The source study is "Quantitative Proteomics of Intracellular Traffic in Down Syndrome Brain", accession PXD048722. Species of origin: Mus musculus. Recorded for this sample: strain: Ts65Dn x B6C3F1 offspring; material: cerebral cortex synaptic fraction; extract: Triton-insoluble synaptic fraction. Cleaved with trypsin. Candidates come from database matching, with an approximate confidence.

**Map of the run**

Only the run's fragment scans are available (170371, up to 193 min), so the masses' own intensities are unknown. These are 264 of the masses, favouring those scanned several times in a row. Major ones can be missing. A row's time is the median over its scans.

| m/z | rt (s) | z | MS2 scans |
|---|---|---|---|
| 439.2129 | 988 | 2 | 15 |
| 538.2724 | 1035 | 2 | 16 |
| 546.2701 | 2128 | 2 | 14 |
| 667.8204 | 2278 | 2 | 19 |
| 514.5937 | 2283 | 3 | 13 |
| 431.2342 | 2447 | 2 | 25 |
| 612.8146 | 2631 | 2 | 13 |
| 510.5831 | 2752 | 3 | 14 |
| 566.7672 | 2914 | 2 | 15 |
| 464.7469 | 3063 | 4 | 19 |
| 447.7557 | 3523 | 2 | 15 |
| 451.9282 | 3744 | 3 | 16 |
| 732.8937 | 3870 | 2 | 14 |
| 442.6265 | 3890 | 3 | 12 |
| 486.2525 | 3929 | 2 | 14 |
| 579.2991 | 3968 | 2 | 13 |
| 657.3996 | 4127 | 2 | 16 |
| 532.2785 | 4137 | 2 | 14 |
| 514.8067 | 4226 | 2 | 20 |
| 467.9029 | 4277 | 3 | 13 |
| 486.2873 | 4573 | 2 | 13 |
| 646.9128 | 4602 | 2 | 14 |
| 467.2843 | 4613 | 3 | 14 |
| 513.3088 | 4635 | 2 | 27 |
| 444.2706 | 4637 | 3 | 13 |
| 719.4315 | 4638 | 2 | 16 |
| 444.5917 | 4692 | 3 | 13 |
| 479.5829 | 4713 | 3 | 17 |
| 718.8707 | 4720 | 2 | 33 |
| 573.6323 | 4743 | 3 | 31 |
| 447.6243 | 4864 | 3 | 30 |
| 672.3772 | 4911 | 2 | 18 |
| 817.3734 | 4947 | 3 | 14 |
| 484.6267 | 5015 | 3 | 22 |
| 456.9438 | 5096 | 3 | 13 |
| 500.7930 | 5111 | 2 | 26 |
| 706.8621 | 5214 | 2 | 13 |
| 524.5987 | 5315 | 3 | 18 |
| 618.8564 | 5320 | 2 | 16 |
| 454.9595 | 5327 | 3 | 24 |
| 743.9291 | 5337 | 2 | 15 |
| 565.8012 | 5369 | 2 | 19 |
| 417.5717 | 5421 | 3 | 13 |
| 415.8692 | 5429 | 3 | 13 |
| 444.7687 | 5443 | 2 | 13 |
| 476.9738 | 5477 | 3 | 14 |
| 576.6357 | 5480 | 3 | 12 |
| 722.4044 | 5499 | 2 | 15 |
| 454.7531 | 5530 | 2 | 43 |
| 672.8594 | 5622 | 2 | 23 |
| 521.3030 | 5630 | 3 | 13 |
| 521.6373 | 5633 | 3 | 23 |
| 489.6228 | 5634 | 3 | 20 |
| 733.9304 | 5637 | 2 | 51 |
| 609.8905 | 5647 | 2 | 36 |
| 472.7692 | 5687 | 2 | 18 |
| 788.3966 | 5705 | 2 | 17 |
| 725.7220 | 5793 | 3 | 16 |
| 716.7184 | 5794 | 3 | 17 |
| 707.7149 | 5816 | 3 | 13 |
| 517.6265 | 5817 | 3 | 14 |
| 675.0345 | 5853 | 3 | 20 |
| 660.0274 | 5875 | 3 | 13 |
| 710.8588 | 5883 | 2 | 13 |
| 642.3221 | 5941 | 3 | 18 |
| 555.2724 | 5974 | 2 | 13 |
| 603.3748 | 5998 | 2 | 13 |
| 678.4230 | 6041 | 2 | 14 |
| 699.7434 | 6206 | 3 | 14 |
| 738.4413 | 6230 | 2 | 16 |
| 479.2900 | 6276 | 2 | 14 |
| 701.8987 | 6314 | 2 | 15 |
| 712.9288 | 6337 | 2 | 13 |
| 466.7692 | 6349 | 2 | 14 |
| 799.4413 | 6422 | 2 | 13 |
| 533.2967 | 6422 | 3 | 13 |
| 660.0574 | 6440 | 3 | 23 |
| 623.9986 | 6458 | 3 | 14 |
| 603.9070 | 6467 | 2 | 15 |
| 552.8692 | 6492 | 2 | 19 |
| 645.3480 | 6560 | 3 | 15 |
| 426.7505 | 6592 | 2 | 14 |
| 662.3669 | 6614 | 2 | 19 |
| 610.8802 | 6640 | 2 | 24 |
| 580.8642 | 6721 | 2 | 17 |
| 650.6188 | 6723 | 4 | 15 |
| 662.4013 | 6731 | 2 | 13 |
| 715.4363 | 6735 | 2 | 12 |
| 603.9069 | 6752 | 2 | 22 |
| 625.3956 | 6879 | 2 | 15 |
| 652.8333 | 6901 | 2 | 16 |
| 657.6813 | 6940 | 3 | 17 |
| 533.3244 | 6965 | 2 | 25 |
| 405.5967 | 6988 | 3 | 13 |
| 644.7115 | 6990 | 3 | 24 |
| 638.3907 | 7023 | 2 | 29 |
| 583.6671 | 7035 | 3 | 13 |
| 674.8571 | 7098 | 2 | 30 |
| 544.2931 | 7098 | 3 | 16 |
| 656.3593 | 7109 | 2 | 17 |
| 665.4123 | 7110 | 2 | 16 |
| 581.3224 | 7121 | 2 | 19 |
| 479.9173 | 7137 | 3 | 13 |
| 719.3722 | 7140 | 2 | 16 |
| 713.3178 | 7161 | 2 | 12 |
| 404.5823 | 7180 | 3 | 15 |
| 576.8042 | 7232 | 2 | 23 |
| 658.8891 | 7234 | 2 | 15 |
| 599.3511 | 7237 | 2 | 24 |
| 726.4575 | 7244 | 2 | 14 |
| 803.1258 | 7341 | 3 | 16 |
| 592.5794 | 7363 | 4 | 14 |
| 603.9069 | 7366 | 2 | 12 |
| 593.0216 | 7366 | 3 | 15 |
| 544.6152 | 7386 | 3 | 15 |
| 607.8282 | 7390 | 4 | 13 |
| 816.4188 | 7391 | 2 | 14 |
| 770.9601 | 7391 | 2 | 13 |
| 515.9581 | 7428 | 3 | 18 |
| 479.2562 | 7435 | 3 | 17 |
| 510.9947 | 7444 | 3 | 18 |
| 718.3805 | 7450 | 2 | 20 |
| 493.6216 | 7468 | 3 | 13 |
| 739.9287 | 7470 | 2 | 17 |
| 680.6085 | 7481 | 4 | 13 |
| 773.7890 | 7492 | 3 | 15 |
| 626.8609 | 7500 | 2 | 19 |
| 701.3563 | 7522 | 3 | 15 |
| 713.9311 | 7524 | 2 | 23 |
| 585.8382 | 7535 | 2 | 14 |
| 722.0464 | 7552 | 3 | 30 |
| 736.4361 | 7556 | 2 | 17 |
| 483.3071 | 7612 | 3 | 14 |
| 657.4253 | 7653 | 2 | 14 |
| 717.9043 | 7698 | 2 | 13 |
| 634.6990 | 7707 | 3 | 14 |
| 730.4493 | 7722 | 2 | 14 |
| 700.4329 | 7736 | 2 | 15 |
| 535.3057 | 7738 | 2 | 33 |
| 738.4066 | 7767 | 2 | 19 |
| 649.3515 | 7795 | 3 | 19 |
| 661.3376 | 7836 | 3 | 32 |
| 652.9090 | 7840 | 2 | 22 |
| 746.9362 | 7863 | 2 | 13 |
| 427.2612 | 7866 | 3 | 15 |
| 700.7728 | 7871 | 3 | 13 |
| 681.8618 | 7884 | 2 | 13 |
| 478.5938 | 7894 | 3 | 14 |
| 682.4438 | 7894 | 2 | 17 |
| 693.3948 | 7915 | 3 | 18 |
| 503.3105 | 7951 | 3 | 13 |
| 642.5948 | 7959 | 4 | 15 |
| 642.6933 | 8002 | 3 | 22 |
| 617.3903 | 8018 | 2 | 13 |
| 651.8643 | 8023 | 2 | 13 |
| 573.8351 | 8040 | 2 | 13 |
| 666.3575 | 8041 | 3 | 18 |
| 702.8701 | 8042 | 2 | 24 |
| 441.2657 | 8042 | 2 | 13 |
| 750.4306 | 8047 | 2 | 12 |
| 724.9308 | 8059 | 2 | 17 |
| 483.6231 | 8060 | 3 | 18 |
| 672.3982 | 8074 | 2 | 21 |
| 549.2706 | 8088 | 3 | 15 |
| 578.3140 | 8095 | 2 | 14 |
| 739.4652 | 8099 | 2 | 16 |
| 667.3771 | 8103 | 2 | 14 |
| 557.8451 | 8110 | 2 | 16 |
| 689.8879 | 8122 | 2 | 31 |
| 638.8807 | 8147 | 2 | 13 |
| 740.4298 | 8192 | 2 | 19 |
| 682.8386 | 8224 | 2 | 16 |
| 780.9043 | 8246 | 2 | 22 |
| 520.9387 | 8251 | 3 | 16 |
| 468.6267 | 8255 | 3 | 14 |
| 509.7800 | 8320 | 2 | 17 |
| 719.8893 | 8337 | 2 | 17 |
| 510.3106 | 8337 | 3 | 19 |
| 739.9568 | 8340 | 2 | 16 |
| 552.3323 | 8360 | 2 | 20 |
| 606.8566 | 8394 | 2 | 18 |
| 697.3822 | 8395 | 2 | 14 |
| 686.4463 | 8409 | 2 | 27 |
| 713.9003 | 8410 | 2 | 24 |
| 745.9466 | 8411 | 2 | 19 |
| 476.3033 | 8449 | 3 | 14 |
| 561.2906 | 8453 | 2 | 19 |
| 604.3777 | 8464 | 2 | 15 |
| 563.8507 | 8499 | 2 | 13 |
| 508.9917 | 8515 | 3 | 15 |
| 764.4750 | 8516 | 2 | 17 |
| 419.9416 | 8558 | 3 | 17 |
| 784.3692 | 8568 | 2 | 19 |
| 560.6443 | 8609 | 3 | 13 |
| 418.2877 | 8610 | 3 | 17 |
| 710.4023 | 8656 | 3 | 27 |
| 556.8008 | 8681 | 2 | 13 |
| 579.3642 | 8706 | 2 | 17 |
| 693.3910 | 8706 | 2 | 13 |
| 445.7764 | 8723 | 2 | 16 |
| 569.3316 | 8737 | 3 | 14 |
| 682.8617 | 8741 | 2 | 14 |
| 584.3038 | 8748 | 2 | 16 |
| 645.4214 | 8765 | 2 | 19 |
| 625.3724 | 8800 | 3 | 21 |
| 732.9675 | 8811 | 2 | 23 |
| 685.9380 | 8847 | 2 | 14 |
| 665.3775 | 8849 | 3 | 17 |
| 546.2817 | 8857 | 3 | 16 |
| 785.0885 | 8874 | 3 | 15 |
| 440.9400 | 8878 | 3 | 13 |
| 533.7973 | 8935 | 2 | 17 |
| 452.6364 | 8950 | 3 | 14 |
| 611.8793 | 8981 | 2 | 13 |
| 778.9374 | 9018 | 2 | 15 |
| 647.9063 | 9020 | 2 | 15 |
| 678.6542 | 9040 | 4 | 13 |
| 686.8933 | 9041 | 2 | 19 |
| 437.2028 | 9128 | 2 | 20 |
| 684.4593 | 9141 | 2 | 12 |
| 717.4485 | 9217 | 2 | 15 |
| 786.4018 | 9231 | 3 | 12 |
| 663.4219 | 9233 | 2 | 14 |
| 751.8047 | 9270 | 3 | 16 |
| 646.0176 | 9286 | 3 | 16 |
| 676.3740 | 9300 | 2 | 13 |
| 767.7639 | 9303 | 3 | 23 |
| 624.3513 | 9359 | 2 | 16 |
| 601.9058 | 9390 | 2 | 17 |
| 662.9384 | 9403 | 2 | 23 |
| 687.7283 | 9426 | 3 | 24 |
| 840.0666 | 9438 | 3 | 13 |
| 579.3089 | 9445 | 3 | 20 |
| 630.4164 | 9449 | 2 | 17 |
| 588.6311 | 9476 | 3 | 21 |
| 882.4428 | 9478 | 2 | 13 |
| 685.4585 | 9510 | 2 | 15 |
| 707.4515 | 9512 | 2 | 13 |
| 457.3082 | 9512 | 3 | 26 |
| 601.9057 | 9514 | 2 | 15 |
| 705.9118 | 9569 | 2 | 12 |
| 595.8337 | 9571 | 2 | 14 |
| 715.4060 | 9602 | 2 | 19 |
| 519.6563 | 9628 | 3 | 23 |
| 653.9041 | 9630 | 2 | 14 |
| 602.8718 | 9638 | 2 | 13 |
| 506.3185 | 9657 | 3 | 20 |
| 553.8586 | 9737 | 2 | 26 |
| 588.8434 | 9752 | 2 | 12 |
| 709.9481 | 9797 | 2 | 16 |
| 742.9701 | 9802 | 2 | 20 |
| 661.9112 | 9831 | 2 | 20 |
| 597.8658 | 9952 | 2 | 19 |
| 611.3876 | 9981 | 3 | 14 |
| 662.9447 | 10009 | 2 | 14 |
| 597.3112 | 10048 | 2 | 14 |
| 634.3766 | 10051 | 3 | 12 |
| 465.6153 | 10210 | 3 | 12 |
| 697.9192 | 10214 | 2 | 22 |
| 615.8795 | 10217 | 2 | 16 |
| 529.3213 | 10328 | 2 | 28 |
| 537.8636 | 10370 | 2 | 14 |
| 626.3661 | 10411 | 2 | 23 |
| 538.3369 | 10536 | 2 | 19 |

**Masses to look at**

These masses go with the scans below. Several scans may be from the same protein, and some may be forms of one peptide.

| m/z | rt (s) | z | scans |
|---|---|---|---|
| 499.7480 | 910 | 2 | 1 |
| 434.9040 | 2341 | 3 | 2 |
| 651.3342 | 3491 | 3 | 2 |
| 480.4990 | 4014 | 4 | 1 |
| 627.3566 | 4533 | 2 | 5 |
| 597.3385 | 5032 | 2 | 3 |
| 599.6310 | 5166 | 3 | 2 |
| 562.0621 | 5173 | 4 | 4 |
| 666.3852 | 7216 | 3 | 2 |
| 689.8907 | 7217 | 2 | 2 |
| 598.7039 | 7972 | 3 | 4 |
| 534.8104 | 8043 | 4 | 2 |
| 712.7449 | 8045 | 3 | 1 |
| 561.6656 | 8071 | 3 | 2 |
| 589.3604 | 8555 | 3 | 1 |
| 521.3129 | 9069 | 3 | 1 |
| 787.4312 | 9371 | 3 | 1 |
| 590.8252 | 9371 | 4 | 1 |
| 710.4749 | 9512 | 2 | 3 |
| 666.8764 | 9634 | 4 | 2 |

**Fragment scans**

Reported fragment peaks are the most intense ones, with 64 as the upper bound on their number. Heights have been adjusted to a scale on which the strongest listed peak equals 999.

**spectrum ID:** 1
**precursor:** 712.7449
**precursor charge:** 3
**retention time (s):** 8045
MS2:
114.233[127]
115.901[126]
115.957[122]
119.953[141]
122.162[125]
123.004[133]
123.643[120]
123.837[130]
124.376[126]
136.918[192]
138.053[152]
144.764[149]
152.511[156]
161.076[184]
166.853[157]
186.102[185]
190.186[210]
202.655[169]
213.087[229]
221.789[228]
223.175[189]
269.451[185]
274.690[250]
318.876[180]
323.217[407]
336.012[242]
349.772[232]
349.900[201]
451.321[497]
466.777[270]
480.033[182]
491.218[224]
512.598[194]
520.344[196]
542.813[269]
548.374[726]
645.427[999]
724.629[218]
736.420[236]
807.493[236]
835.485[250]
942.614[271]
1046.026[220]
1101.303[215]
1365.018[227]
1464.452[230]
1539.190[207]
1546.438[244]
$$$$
Matched peaks: 274.690 (y2 2+); 323.217 (y3 2+); 451.321 (y1); 466.777 (b6 2+); 520.344 (b2); 548.374 (y2); 645.427 (y3); 736.420 (b4); 807.493 (a5); 835.485 (b5)
ID: SK[TMTpro]ESVPDFPLSPPK[TMTpro], 99%
Source protein: Stathmin (Stmn1, P54227)

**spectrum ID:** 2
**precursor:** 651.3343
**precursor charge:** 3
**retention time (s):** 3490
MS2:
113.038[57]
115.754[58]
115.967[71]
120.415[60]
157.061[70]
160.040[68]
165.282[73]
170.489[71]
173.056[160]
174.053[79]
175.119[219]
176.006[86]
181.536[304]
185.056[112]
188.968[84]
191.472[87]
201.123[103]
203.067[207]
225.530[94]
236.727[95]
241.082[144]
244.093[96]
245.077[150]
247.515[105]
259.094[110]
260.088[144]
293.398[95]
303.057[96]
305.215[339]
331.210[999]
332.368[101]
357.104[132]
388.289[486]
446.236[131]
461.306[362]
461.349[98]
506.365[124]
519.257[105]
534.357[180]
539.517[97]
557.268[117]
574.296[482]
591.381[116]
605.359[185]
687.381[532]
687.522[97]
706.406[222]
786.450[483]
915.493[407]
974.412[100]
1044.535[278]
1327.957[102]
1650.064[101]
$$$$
Matched peaks: 173.056 (int(GD)); 175.119 (y1); 185.056 (int(DS-H2O)); 203.067 (int(DS)); 241.082 (int(EE-H2O)); 244.093 (int(QD)); 245.077 (int(DE)); 259.094 (int(EE)); 260.088 (int(GDS)); 305.215 (cleaved tag); 331.210 (y3); 446.236 (y4); 506.365 (a2); 519.257 (b7 2+); 534.357 (b2); 557.268 (y5-NH3); 574.296 (y5); 591.381 (b3); 605.359 (int(K[TMTpro]GD)); 687.381 (y6); 706.406 (b4); 786.450 (y7); 915.493 (y8); 1044.535 (y9)
ID: TK[TMTpro]GDSDEEVIQDGVR, 99%
Source protein: Iron-sulfur cluster assembly 1 homolog, mitochondrial (Isca1, Q9D924)

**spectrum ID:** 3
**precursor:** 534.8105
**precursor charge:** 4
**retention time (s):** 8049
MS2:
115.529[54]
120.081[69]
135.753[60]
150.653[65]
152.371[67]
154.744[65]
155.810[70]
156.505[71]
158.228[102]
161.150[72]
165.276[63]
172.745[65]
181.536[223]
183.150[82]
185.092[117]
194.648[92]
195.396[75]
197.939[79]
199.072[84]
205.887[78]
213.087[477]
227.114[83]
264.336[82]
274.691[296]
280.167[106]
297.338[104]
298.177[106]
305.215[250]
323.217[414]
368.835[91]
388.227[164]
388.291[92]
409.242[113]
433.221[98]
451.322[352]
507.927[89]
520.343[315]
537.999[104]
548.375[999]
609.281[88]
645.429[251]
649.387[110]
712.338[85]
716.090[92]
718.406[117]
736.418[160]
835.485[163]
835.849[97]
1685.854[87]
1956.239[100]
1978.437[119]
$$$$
The same neutral mass as scan 1, in a different charge state and at about the same time. Recurring here: scan 1's b2, b4, b5, y1, y2, y2 2+, y3 and y3 2+.
Matched peaks: 120.081 (F immonium); 185.092 (int(SP)); 213.087 (int(PD)); 274.691 (y2 2+); 280.167 (int(PLS-H2O)); 298.177 (int(PLS)); 305.215 (cleaved tag); 323.217 (y3 2+); 409.242 (b5-H2O 2+); 451.322 (y1); 520.343 (b2); 548.375 (y2); 645.429 (y3); 649.387 (b3); 718.406 (b4-H2O); 736.418 (b4); 835.485 (b5)
ID: SK[TMTpro]ESVPDFPLSPPK[TMTpro], 99%
Source protein: Stathmin (Stmn1, P54227)

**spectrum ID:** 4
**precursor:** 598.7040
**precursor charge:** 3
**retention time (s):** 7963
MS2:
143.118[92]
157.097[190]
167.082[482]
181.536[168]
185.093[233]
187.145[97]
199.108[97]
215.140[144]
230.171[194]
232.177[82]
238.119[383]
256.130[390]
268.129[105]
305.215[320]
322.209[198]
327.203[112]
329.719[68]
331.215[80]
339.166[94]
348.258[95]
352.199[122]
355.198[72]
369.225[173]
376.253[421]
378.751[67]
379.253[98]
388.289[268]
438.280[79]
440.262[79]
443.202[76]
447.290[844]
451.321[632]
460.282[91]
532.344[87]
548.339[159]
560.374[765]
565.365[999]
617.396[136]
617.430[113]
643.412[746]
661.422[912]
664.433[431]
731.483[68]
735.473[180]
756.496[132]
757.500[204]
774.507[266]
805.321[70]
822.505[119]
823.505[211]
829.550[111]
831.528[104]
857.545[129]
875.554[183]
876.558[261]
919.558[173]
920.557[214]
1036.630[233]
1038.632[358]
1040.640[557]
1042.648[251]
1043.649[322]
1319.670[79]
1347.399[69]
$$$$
Matched peaks: 157.097 (int(PS-CO)); 167.082 (int(PS-H2O)); 185.093 (int(PS)); 187.145 (int(LT-CO)); 199.108 (int(TP)); 215.140 (int(LT)); 238.119 (int(PSA-H2O)); 256.130 (int(PSA)); 305.215 (cleaved tag); 348.258 (a1); 355.198 (int(PSAV)); 376.253 (b1); 447.290 (b2); 451.321 (y1); 460.282 (y6 2+); 548.339 (y2-NH3); 560.374 (b3); 565.365 (y2); 643.412 (b4-H2O); 661.422 (b4); 664.433 (y3); 735.473 (y4); 756.496 (b5-H2O); 774.507 (b5); 822.505 (y5); 857.545 (b6-H2O); 875.554 (b6); 919.558 (y6)
ID: [TMTpro]-AALTLTPSAVNK[TMTpro], 99%
Source protein: Iron-sulfur cluster assembly 1 homolog, mitochondrial (Isca1, Q9D924)

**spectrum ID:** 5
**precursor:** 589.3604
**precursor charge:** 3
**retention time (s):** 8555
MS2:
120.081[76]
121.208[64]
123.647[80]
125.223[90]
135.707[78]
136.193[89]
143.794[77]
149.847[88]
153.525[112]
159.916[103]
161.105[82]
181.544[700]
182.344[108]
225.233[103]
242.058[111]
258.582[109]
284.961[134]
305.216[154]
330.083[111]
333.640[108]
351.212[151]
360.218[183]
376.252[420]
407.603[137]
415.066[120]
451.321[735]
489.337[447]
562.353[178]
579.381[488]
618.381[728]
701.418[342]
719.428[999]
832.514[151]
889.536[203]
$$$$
Matched peaks: 305.216 (cleaved tag); 376.252 (b1); 451.321 (y1); 489.337 (b2); 562.353 (y2-NH3); 579.381 (y2); 618.381 (b3); 701.418 (b4-H2O); 719.428 (b4); 832.514 (b5); 889.536 (b6)
ID: [TMTpro]-ALETIGANLQK[TMTpro], 99%
Source protein: Regulatory-associated protein of mTOR (Rptor, Q8K4Q0)

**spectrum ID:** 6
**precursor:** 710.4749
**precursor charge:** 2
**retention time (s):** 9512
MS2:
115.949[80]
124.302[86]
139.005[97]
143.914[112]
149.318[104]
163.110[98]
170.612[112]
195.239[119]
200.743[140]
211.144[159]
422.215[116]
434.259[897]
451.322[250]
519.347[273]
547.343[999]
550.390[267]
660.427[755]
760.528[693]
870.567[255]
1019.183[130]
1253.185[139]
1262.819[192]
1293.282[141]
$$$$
Matched peaks: 211.144 (int(LP)); 434.259 (b1); 451.322 (y1); 519.347 (a2); 547.343 (b2); 550.390 (y2); 660.427 (b3); 760.528 (y4); 870.567 (b5)
ID: [TMTpro]-EILPLVK[TMTpro], 99%
Source protein: Serine/threonine-protein phosphatase 4 regulatory subunit 4 (Ppp4r4, Q8C0Y0)

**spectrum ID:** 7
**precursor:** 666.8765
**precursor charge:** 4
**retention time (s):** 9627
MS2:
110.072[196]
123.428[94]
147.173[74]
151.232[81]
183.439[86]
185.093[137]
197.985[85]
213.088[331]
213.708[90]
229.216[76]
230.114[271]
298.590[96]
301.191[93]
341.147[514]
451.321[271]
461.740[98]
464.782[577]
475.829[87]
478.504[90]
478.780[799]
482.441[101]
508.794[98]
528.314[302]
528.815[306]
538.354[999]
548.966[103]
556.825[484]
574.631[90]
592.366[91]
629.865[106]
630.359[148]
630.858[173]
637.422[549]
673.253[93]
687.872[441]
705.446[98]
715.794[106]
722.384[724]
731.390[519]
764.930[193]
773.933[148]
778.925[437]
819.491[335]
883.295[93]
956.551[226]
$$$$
Matched peaks: 110.072 (H immonium); 185.093 (int(PD-CO)); 213.088 (int(PD)); 341.147 (int(PDQ)); 451.321 (y1); 478.780 (b7 2+); 528.314 (b8 2+); 528.815 (b8 2+ isotope); 538.354 (y2); 556.825 (b9 2+); 592.366 (b3); 630.359 (b10 2+); 630.858 (b10 2+ isotope); 637.422 (y3); 687.872 (b11 2+); 705.446 (b4); 722.384 (b12-H2O 2+); 731.390 (b12 2+); 778.925 (b13-H2O 2+); 819.491 (b6); 956.551 (b7)
ID: [TMTpro]-SLSLGGHVGFDSLPDQLVSK[TMTpro], 99%
Source protein: Septin-8 (Septin8, Q8CHH9)

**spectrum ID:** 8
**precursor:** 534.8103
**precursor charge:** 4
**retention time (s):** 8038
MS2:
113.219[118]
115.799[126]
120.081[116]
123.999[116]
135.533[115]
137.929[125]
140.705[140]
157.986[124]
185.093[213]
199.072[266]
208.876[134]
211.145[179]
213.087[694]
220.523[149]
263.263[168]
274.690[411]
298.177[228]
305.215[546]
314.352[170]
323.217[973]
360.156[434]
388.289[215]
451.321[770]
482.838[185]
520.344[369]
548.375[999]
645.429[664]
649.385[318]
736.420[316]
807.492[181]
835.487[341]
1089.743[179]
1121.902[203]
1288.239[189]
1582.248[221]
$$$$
Same neutral mass as scan 1, at another charge and at about the same time. The peaks in common include scan 1's b2, b4, b5, y1, y2, y2 2+, y3 and y3 2+.
Matched peaks: 120.081 (F immonium); 185.093 (int(SP)); 211.145 (int(PL)); 213.087 (int(PD)); 274.690 (y2 2+); 298.177 (int(PLS)); 305.215 (cleaved tag); 323.217 (y3 2+); 360.156 (int(PDF)); 451.321 (y1); 520.344 (b2); 548.375 (y2); 645.429 (y3); 649.385 (b3); 736.420 (b4); 807.492 (a5); 835.487 (b5)
ID: SK[TMTpro]ESVPDFPLSPPK[TMTpro], 99%
Source protein: Stathmin (Stmn1, P54227)

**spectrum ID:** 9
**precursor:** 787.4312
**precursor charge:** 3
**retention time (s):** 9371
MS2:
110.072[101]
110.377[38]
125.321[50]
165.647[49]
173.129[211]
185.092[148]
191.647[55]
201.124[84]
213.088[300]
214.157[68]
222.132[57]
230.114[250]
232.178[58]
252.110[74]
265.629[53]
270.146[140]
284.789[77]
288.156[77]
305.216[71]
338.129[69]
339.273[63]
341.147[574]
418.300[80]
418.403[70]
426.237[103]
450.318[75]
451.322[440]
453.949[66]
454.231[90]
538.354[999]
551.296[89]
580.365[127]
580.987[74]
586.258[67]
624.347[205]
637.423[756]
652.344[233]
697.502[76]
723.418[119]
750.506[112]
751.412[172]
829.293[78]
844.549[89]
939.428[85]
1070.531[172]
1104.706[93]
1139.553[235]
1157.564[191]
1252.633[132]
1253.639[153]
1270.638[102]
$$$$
Relative to scan 7, this peptide measures about 304.21 Da lighter. The peaks in common include scan 7's y1, y2 and y3. Shifted by that mass: scan 7's b3 to 288.156, b7 to 652.344.
Matched peaks: 110.072 (H immonium); 173.129 (a2); 185.092 (int(PD-CO)); 201.124 (b2); 213.088 (int(PD)); 252.110 (int(GGH)); 270.146 (b3-H2O); 288.156 (b3); 305.216 (cleaved tag); 341.147 (int(PDQ)); 451.322 (y1); 454.231 (int(LPDQ)); 538.354 (y2); 624.347 (a7); 637.423 (y3); 652.344 (b7); 723.418 (a8); 750.506 (y4); 751.412 (b8); 1070.531 (b11); 1139.553 (b12-H2O); 1157.564 (b12); 1252.633 (b13-H2O); 1253.639 (b13-H2O isotope); 1270.638 (b13)
ID: SLSLGGHVGFDSLPDQLVSK[TMTpro], 99%
Source protein: Septin-8 (Septin8, Q8CHH9)

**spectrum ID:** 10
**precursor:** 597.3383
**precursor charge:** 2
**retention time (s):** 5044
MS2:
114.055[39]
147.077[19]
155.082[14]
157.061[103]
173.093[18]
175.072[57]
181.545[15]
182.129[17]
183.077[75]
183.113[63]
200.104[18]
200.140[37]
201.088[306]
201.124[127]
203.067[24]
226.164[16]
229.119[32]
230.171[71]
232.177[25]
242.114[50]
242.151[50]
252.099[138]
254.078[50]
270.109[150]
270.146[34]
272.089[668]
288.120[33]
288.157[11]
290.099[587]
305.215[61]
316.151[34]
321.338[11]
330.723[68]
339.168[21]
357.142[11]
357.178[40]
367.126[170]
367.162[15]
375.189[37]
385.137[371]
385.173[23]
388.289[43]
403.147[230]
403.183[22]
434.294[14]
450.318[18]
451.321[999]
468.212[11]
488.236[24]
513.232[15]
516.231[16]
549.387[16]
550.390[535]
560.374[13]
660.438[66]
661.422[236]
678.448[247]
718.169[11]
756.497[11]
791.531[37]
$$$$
Matched peaks: 114.055 (b1); 147.077 (int(SS-CO)); 157.061 (int(SS-H2O)); 173.093 (a2); 175.072 (int(SS)); 183.077 (b2-H2O); 201.088 (b2); 201.124 (int(DI-CO)); 203.067 (int(SD)); 229.119 (int(DI)); 242.151 (int(IQ)); 270.109 (b3-H2O); 272.089 (int(SSD-H2O)); 288.120 (b3); 290.099 (int(SSD)); 305.215 (cleaved tag); 316.151 (int(SDI)); 357.178 (int(DIQ)); 385.137 (b4-H2O); 403.147 (b4); 403.183 (int(SSDI)); 434.294 (y1-NH3); 451.321 (y1); 488.236 (a5); 516.231 (b5); 550.390 (y2); 660.438 (y3-H2O); 661.422 (y3-NH3); 678.448 (y3); 791.531 (y4)
ID: [Acetyl]-ASSDIQVK[TMTpro], 99%
Source protein: Stathmin (Stmn1, P54227)

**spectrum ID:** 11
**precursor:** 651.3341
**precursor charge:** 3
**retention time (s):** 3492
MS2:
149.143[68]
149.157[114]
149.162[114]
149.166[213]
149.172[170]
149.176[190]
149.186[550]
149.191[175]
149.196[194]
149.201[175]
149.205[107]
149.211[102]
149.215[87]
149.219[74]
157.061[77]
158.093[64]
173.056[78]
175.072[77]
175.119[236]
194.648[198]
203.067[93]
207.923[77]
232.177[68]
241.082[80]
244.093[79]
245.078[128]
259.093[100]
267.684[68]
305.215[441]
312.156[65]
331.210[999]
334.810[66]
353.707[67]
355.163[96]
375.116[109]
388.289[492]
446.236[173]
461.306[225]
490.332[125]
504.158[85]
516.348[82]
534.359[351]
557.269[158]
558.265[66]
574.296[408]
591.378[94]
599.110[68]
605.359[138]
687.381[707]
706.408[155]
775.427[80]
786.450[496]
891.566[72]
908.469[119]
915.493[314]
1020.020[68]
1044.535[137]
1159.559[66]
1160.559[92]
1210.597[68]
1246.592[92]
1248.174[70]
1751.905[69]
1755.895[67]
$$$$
Same precursor as scan 2 and at about the same time. Recurring here: that scan's y1, y3, y4, y5, y6, y7, y8 and y9.
Matched peaks: 158.093 (y1-NH3); 173.056 (int(GD)); 175.072 (int(DS-CO)); 175.119 (y1); 203.067 (int(DS)); 241.082 (int(EE-H2O)); 244.093 (int(QD)); 245.078 (int(DE)); 259.093 (int(EE)); 267.684 (b2 2+); 305.215 (cleaved tag); 331.210 (y3); 353.707 (b4 2+); 375.116 (int(GDSD)); 446.236 (y4); 490.332 (int(K[TMTpro]G)); 516.348 (b2-H2O); 534.359 (b2); 557.269 (y5-NH3); 574.296 (y5); 591.378 (b3); 605.359 (int(K[TMTpro]GD)); 687.381 (y6); 706.408 (b4); 775.427 (b5-H2O); 786.450 (y7); 908.469 (b6); 915.493 (y8); 1044.535 (y9); 1159.559 (y10); 1160.559 (y10 isotope); 1246.592 (y11)
ID: TK[TMTpro]GDSDEEVIQDGVR, 99%
Source protein: Iron-sulfur cluster assembly 1 homolog, mitochondrial (Isca1, Q9D924)

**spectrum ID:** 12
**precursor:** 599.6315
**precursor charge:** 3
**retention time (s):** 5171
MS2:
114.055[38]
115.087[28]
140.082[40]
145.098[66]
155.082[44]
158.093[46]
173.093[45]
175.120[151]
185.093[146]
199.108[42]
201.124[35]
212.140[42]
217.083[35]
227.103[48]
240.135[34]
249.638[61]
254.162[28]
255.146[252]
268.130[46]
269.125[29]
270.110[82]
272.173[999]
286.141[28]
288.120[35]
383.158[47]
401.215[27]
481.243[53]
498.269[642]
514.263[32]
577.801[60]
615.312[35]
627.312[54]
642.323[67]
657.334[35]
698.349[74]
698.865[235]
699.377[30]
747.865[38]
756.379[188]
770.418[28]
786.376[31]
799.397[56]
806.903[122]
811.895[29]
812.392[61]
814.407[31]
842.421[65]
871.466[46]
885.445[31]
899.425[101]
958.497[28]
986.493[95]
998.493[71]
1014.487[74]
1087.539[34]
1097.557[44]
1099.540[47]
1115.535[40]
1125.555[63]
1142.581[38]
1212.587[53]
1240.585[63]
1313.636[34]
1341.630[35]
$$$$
Matched peaks: 114.055 (b1); 145.098 (int(AT-CO)); 155.082 (int(AT-H2O)); 158.093 (y1-NH3); 173.093 (int(AT)); 175.120 (y1); 185.093 (b2); 199.108 (int(EP-CO)); 217.083 (int(TD)); 227.103 (int(EP)); 249.638 (y4 2+); 254.162 (y2-H2O); 255.146 (y2-NH3); 268.130 (b3-H2O); 270.110 (int(ATD-H2O)); 272.173 (y2); 286.141 (b3); 288.120 (int(ATD)); 383.158 (b4-H2O); 401.215 (y3); 481.243 (y4-NH3); 498.269 (y4); 514.263 (int(DLER)); 577.801 (y10 2+); 627.312 (y5); 642.323 (y11 2+); 698.349 (y6); 698.865 (y12 2+); 747.865 (y13-NH3 2+); 756.379 (y13 2+); 799.397 (b7); 806.903 (y14 2+); 811.895 (b15 2+); 812.392 (y7); 842.421 (y15 2+); 899.425 (y8); 998.493 (y9); 1099.540 (b10)
ID: [Acetyl]-AATDLERVSNAEPEPR, 99%
Source protein: Septin-8 (Septin8, Q8CHH9)

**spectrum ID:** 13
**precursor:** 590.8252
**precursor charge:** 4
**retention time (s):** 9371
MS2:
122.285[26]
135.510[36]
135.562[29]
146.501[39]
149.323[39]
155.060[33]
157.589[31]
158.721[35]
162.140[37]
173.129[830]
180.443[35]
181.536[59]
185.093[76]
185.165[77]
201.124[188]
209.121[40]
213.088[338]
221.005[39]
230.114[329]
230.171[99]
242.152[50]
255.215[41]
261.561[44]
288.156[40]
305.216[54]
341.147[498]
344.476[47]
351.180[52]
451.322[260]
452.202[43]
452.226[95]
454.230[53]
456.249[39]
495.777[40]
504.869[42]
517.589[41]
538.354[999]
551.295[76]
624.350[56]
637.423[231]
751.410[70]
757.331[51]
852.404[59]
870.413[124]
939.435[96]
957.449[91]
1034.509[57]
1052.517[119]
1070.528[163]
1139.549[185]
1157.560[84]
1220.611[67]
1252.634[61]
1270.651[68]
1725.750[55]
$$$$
The same neutral mass as scan 9, at another charge and at about the same time. The peaks in common include that scan's b3, b8, b11, b12, b13, y1, y2 and y3.
Matched peaks: 173.129 (a2); 185.093 (int(PD-CO)); 201.124 (b2); 213.088 (int(PD)); 242.152 (int(QL)); 288.156 (b3); 305.216 (cleaved tag); 341.147 (int(PDQ)); 351.180 (int(GGHV)); 451.322 (y1); 454.230 (int(LPDQ)); 456.249 (int(DQLV)); 538.354 (y2); 637.423 (y3); 751.410 (b8); 1052.517 (b11-H2O); 1070.528 (b11); 1139.549 (b12-H2O); 1157.560 (b12); 1252.634 (b13-H2O); 1270.651 (b13)
ID: SLSLGGHVGFDSLPDQLVSK[TMTpro], 90%
Source protein: Septin-8 (Septin8, Q8CHH9)

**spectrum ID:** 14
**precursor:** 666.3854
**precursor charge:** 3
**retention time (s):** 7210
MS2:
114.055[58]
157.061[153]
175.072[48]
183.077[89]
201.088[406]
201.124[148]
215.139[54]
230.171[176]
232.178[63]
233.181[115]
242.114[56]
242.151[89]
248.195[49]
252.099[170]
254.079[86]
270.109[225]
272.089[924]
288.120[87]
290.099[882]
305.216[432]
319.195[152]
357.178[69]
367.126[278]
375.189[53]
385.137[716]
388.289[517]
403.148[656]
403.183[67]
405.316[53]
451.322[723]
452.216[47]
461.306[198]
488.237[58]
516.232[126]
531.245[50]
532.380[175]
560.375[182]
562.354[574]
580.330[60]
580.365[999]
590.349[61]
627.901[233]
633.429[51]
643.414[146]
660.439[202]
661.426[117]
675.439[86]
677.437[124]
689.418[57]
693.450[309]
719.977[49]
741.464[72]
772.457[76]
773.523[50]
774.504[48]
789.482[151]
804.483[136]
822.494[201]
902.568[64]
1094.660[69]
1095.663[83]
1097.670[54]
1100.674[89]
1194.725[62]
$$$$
Relative to scan 10, this peptide measures about 803.47 Da heavier. Shared peaks include scan 10's b1, b2, b3, b4, b5 and y1.
Matched peaks: 114.055 (b1); 157.061 (int(SS-H2O)); 175.072 (int(SS)); 183.077 (b2-H2O); 201.088 (b2); 242.151 (int(IQ)); 270.109 (b3-H2O); 272.089 (int(SSD-H2O)); 288.120 (b3); 290.099 (int(SSD)); 305.216 (cleaved tag); 357.178 (int(DIQ)); 385.137 (b4-H2O); 403.148 (b4); 403.183 (int(SSDI)); 451.322 (y1); 488.237 (a5); 516.232 (b5); 532.380 (int(VK[TMTpro])); 562.354 (y2-H2O); 580.365 (y2); 627.901 (y5 2+); 643.414 (int(VK[TMTpro]E-H2O)); 660.439 (int(QVK[TMTpro])); 661.426 (int(VK[TMTpro]E)); 675.439 (y3-H2O); 677.437 (y6 2+); 693.450 (y3); 741.464 (y7 2+); 773.523 (int(IQVK[TMTpro])); 774.504 (int(VK[TMTpro]EL)); 789.482 (int(QVK[TMTpro]E)); 804.483 (y4-H2O); 822.494 (y4)
ID: [Acetyl]-ASSDIQVK[TMTpro]ELEK[TMTpro], 99%
Source protein: Stathmin (Stmn1, P54227)

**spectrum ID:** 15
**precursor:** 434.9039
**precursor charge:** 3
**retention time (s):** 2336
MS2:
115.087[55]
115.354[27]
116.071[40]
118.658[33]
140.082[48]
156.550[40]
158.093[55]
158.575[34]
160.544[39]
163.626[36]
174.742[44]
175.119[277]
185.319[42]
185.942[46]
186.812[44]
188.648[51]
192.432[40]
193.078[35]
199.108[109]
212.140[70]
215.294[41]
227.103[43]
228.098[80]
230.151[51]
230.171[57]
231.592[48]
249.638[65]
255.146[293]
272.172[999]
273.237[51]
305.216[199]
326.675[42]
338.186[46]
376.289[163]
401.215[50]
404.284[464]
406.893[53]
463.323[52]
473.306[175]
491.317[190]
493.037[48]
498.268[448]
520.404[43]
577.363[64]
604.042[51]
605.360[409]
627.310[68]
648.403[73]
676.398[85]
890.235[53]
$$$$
Compared with scan 12, the neutral mass is about 494.18 Da lighter. Recurring here: scan 12's y1, y2, y3, y4, y4 2+ and y5. Shifted by that mass: scan 12's b10 to 605.360 (b3 here).
Matched peaks: 158.093 (y1-NH3); 175.119 (y1); 199.108 (int(EP-CO)); 227.103 (int(EP)); 249.638 (y4 2+); 255.146 (y2-NH3); 272.172 (y2); 305.216 (cleaved tag); 376.289 (a1); 401.215 (y3); 404.284 (b1); 463.323 (a2); 473.306 (b2-H2O); 491.317 (b2); 498.268 (y4); 577.363 (a3); 605.360 (b3); 627.310 (y5); 648.403 (a4); 676.398 (b4)
ID: [TMTpro]-VSNAEPEPR, 99%
Source protein: Septin-8 (Septin8, Q8CHH9)

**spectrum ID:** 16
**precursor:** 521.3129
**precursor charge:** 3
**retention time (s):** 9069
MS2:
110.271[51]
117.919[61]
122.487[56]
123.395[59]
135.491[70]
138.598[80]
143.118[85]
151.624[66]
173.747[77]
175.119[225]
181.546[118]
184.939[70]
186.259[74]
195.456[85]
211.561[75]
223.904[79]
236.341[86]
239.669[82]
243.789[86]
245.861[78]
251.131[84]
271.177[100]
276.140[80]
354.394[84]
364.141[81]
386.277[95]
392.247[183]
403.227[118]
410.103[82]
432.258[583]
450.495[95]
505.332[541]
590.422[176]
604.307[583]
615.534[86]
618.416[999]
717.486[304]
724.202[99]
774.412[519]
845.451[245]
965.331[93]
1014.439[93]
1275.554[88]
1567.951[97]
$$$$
Matched peaks: 175.119 (y1); 271.177 (y2-NH3); 392.247 (b1); 432.258 (y4); 505.332 (b2); 590.422 (a3); 604.307 (y6); 618.416 (b3); 717.486 (b4); 774.412 (y8); 845.451 (y9)
ID: [TMTpro]-SLIVAGLGDGSIR, 99%
Source protein: Regulatory-associated protein of mTOR (Rptor, Q8K4Q0)

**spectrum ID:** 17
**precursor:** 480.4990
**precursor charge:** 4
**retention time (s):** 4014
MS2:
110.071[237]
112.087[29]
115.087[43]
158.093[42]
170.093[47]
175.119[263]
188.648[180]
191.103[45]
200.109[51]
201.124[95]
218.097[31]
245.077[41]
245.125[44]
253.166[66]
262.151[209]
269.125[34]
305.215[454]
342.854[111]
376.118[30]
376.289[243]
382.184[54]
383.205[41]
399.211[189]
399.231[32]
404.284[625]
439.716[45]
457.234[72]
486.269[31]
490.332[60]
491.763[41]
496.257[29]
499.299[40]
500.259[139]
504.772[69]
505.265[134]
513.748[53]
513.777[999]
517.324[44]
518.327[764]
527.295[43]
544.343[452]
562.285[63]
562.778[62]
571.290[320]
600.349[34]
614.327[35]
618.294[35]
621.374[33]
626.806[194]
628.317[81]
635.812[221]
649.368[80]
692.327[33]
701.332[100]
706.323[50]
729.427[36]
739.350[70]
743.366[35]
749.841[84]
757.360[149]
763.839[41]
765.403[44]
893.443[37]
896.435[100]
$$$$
Matched peaks: 110.071 (H immonium); 112.087 (R-NH3 immonium); 158.093 (y1-NH3); 175.119 (y1); 191.103 (y3-H2O 2+); 200.109 (y3 2+); 245.077 (int(ED)); 245.125 (y2-NH3); 262.151 (y2); 305.215 (cleaved tag); 342.854 (y8 3+); 376.118 (int(MED)); 376.289 (a1); 382.184 (y3-NH3); 399.211 (y3); 404.284 (b1); 457.234 (y7 2+); 490.332 (a2); 500.259 (y4); 504.772 (y8-H2O 2+); 505.265 (y8-NH3 2+); 513.777 (y8 2+); 518.327 (b2); 527.295 (int(LREQ)); 562.285 (y9-H2O 2+); 562.778 (y9-NH3 2+); 571.290 (y9 2+); 621.374 (a3); 626.806 (y10-H2O 2+); 628.317 (y5); 635.812 (y10 2+); 649.368 (b3); 692.327 (y11-H2O 2+); 701.332 (y11 2+); 739.350 (y6-H2O); 749.841 (y12-NH3 2+); 757.360 (y6); 893.443 (b5); 896.435 (y7-NH3)
ID: [TMTpro]-VNMEDLREQTHSR, 99%
Source protein: Septin-8 (Septin8, Q8CHH9)

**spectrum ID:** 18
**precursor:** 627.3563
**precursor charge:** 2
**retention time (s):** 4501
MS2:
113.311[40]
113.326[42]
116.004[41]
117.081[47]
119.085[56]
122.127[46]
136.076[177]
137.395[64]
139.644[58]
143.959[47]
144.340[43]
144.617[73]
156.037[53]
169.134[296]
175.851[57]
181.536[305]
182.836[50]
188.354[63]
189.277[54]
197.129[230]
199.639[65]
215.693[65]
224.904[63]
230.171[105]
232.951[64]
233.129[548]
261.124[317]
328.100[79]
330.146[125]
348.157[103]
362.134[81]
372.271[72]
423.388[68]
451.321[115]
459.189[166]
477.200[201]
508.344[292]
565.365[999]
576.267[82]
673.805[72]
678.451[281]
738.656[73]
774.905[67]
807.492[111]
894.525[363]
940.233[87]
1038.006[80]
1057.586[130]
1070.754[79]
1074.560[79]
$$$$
Matched peaks: 233.129 (a2); 261.124 (b2); 330.146 (b3-H2O); 348.157 (b3); 451.321 (y1); 576.267 (b5); 678.451 (y3)
ID: [Acetyl]-AFSDIQVK[TMTpro], 35%; else something unlisted, 65%
Source protein: a variant or close relative of Stathmin (Stmn1, P54227), if the peptide is right

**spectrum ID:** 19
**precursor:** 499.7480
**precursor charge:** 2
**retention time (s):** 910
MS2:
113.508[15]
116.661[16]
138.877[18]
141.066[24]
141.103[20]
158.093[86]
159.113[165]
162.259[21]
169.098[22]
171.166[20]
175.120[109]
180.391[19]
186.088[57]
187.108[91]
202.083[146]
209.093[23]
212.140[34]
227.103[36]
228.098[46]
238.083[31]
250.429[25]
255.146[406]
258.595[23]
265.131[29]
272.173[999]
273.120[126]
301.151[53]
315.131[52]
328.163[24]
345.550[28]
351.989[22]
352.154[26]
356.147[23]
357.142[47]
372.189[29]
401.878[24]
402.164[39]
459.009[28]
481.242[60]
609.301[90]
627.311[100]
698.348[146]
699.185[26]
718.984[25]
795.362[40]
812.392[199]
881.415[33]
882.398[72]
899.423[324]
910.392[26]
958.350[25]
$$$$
Against scan 15, the neutral mass is about 304.21 Da lighter. Recurring here: scan 15's y1, y2 and y5. Shifted by that mass: that scan's b2 to 187.108, b3 to 301.151, b4 to 372.189.
Matched peaks: 158.093 (y1-NH3); 159.113 (a2); 169.098 (b2-H2O); 175.120 (y1); 186.088 (int(NA)); 187.108 (b2); 202.083 (int(SN)); 209.093 (int(EP-H2O)); 227.103 (int(EP)); 255.146 (y2-NH3); 272.173 (y2); 273.120 (int(SNA)); 301.151 (b3); 315.131 (int(NAE)); 356.147 (int(EPE)); 372.189 (b4); 402.164 (int(SNAE)); 481.242 (y4-NH3); 609.301 (y5-H2O); 627.311 (y5); 698.348 (y6); 795.362 (y7-NH3); 812.392 (y7); 881.415 (y8-H2O); 882.398 (y8-NH3); 899.423 (y8)
ID: VSNAEPEPR, 99%
Source protein: Septin-8 (Septin8, Q8CHH9)

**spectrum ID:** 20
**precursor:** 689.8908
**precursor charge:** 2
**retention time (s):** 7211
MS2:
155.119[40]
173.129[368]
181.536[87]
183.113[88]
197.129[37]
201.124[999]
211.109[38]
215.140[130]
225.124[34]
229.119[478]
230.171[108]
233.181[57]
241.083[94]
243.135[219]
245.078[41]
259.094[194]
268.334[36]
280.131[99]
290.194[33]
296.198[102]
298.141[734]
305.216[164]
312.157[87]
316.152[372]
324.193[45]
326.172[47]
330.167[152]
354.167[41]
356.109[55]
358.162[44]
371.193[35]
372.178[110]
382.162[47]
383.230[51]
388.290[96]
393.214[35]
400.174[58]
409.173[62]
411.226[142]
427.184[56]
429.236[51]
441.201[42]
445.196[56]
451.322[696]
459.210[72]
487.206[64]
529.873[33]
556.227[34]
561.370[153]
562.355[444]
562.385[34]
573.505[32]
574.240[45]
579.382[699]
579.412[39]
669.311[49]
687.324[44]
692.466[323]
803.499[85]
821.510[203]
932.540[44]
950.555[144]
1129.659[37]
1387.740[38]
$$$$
Matched peaks: 201.124 (a2); 211.109 (b2-H2O); 215.140 (int(LE-CO)); 225.124 (int(LE-H2O)); 229.119 (b2); 241.083 (int(EE-H2O)); 243.135 (int(LE)); 259.094 (int(EE)); 298.141 (b3-H2O); 305.216 (cleaved tag); 312.157 (int(SLE-H2O)); 316.152 (b3); 330.167 (int(SLE)); 354.167 (int(LEE-H2O)); 371.193 (int(EIQ)); 372.178 (int(LEE)); 411.226 (b4-H2O); 429.236 (b4); 451.322 (y1); 459.210 (int(SLEE)); 561.370 (y2-H2O); 562.355 (y2-NH3); 579.382 (y2); 669.311 (b6-H2O); 687.324 (b6); 692.466 (y3); 803.499 (y4-H2O); 821.510 (y4); 932.540 (y5-H2O); 950.555 (y5)
ID: DLSLEEIQK[TMTpro], 99%
Source protein: Stathmin (Stmn1, P54227) (or a close relative)

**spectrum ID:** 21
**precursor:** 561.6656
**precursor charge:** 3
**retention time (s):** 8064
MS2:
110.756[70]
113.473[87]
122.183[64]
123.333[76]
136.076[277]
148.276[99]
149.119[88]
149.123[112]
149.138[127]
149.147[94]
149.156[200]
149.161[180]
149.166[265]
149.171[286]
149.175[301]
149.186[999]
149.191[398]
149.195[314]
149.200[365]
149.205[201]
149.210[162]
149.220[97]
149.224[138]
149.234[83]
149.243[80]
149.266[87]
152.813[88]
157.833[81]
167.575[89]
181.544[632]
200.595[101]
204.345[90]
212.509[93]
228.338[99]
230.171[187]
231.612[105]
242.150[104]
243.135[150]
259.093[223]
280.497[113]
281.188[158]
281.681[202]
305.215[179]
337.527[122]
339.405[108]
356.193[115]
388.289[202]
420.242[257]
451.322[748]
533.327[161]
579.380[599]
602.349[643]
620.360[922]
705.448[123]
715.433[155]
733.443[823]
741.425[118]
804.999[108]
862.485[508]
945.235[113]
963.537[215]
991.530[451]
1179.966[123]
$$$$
Against scan 20, the neutral mass is about 304.21 Da heavier. Shared peaks include scan 20's y1 and y2. Shifted by that mass: that scan's b2 to 533.327, b3 to 620.360, b4 to 733.443, b6 to 991.530.
Matched peaks: 281.681 (y2-NH3 2+); 305.215 (cleaved tag); 420.242 (b1); 451.322 (y1); 533.327 (b2); 579.380 (y2); 602.349 (b3-H2O); 620.360 (b3); 705.448 (a4); 715.433 (b4-H2O); 733.443 (b4); 862.485 (b5); 963.537 (a6); 991.530 (b6)
ID: [TMTpro]-DLSLEEIQK[TMTpro], 99%
Source protein: Stathmin (Stmn1, P54227) (or a close relative)

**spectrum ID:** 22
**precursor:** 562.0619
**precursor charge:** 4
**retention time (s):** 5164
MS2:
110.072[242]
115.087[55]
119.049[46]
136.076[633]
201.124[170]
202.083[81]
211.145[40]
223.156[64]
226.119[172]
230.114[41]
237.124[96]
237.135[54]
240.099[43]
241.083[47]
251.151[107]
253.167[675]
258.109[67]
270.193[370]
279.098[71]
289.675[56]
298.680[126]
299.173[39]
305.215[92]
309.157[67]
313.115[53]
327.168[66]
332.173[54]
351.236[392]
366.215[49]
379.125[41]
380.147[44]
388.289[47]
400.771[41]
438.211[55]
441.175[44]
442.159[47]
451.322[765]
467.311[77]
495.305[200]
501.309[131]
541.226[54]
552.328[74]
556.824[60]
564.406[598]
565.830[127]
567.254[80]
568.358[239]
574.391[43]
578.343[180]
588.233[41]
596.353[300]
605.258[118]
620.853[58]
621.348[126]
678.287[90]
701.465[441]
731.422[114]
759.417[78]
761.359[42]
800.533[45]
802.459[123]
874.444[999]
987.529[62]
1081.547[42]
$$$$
Matched peaks: 110.072 (H immonium); 136.076 (Y immonium); 202.083 (int(SN)); 223.156 (int(HL-CO)); 226.119 (int(PQ)); 230.114 (int(QT)); 237.135 (int(VH)); 240.099 (int(QE-H2O)); 251.151 (int(HL)); 253.167 (b2-NH3); 258.109 (int(QE)); 270.193 (b2); 279.098 (int(YD)); 289.675 (b5-H2O 2+); 298.680 (b5 2+); 305.215 (cleaved tag); 309.157 (int(PQT-H2O)); 327.168 (int(PQT)); 351.236 (y3 2+); 380.147 (int(TYD)); 400.771 (y4 2+); 438.211 (int(SNVH)); 451.322 (y1); 467.311 (a4); 495.305 (b4); 501.309 (y6 2+); 556.824 (y7-H2O 2+); 564.406 (y2); 565.830 (y7 2+); 568.358 (a5); 578.343 (b5-H2O); 596.353 (b5); 605.258 (int(PQTYD)); 620.853 (y8-H2O 2+); 621.348 (y8-NH3 2+); 701.465 (y3); 731.422 (a6); 759.417 (b6); 800.533 (y4); 874.444 (b7); 987.529 (b8)
ID: LRPQTYDLQESNVHLK[TMTpro], 99%
Source protein: Septin-8 (Septin8, Q8CHH9)

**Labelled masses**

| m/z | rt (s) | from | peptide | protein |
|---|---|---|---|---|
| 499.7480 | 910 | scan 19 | VSNAEPEPR | Septin8 |
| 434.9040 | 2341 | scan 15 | [TMTpro]-VSNAEPEPR | Septin8 |
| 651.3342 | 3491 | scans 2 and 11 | TK[TMTpro]GDSDEEVIQDGVR | Isca1 |
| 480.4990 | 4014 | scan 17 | [TMTpro]-VNMEDLREQTHSR | Septin8 |
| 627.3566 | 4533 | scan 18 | [Acetyl]-AFSDIQVK[TMTpro] (only a guess) | a variant or close relative of Stmn1, if the peptide is right |
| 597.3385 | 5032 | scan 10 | [Acetyl]-ASSDIQVK[TMTpro] | Stmn1 |
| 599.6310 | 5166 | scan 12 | [Acetyl]-AATDLERVSNAEPEPR | Septin8 |
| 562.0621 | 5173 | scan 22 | LRPQTYDLQESNVHLK[TMTpro] | Septin8 |
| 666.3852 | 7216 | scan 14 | [Acetyl]-ASSDIQVK[TMTpro]ELEK[TMTpro] | Stmn1 |
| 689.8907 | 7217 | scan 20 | DLSLEEIQK[TMTpro] | Stmn1 (or a close relative) |
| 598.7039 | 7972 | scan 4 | [TMTpro]-AALTLTPSAVNK[TMTpro] | Isca1 |
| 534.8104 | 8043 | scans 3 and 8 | SK[TMTpro]ESVPDFPLSPPK[TMTpro] | Stmn1 |
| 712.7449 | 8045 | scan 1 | SK[TMTpro]ESVPDFPLSPPK[TMTpro] | Stmn1 |
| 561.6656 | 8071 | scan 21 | [TMTpro]-DLSLEEIQK[TMTpro] | Stmn1 (or a close relative) |
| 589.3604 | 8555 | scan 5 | [TMTpro]-ALETIGANLQK[TMTpro] | Rptor |
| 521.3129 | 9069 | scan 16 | [TMTpro]-SLIVAGLGDGSIR | Rptor |
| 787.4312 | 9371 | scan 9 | SLSLGGHVGFDSLPDQLVSK[TMTpro] | Septin8 |
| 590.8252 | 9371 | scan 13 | SLSLGGHVGFDSLPDQLVSK[TMTpro] | Septin8 |
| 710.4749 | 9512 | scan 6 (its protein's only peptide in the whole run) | [TMTpro]-EILPLVK[TMTpro] | Ppp4r4 (rests on one peptide) |
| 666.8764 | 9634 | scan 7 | [TMTpro]-SLSLGGHVGFDSLPDQLVSK[TMTpro] | Septin8 |

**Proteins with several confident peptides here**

- Scans 1, 3, 8, 10, 14, 20 and 21: 4 peptides of Stathmin (Stmn1, P54227). These scans cover residues 2-13, 28-41 and 44-52 of its 149 residues. 1 of the peptides could also come from a close relative. Scan 18 may belong here too.
- Scans 2, 4 and 11: 2 peptides of Iron-sulfur cluster assembly 1 homolog, mitochondrial (Isca1, Q9D924). These scans cover residues 23-34 and 69-83 of its 129 residues.
- Scans 5 and 16: 2 peptides of Regulatory-associated protein of mTOR (Rptor, Q8K4Q0). These scans cover residues 98-108 and 1179-1191 of its 1335 residues.
- Scans 7, 9, 12, 13, 15, 17, 19 and 22: 5 peptides of Septin-8 (Septin8, Q8CHH9). These scans cover residues 2-37, 83-98 and 283-295 of its 429 residues.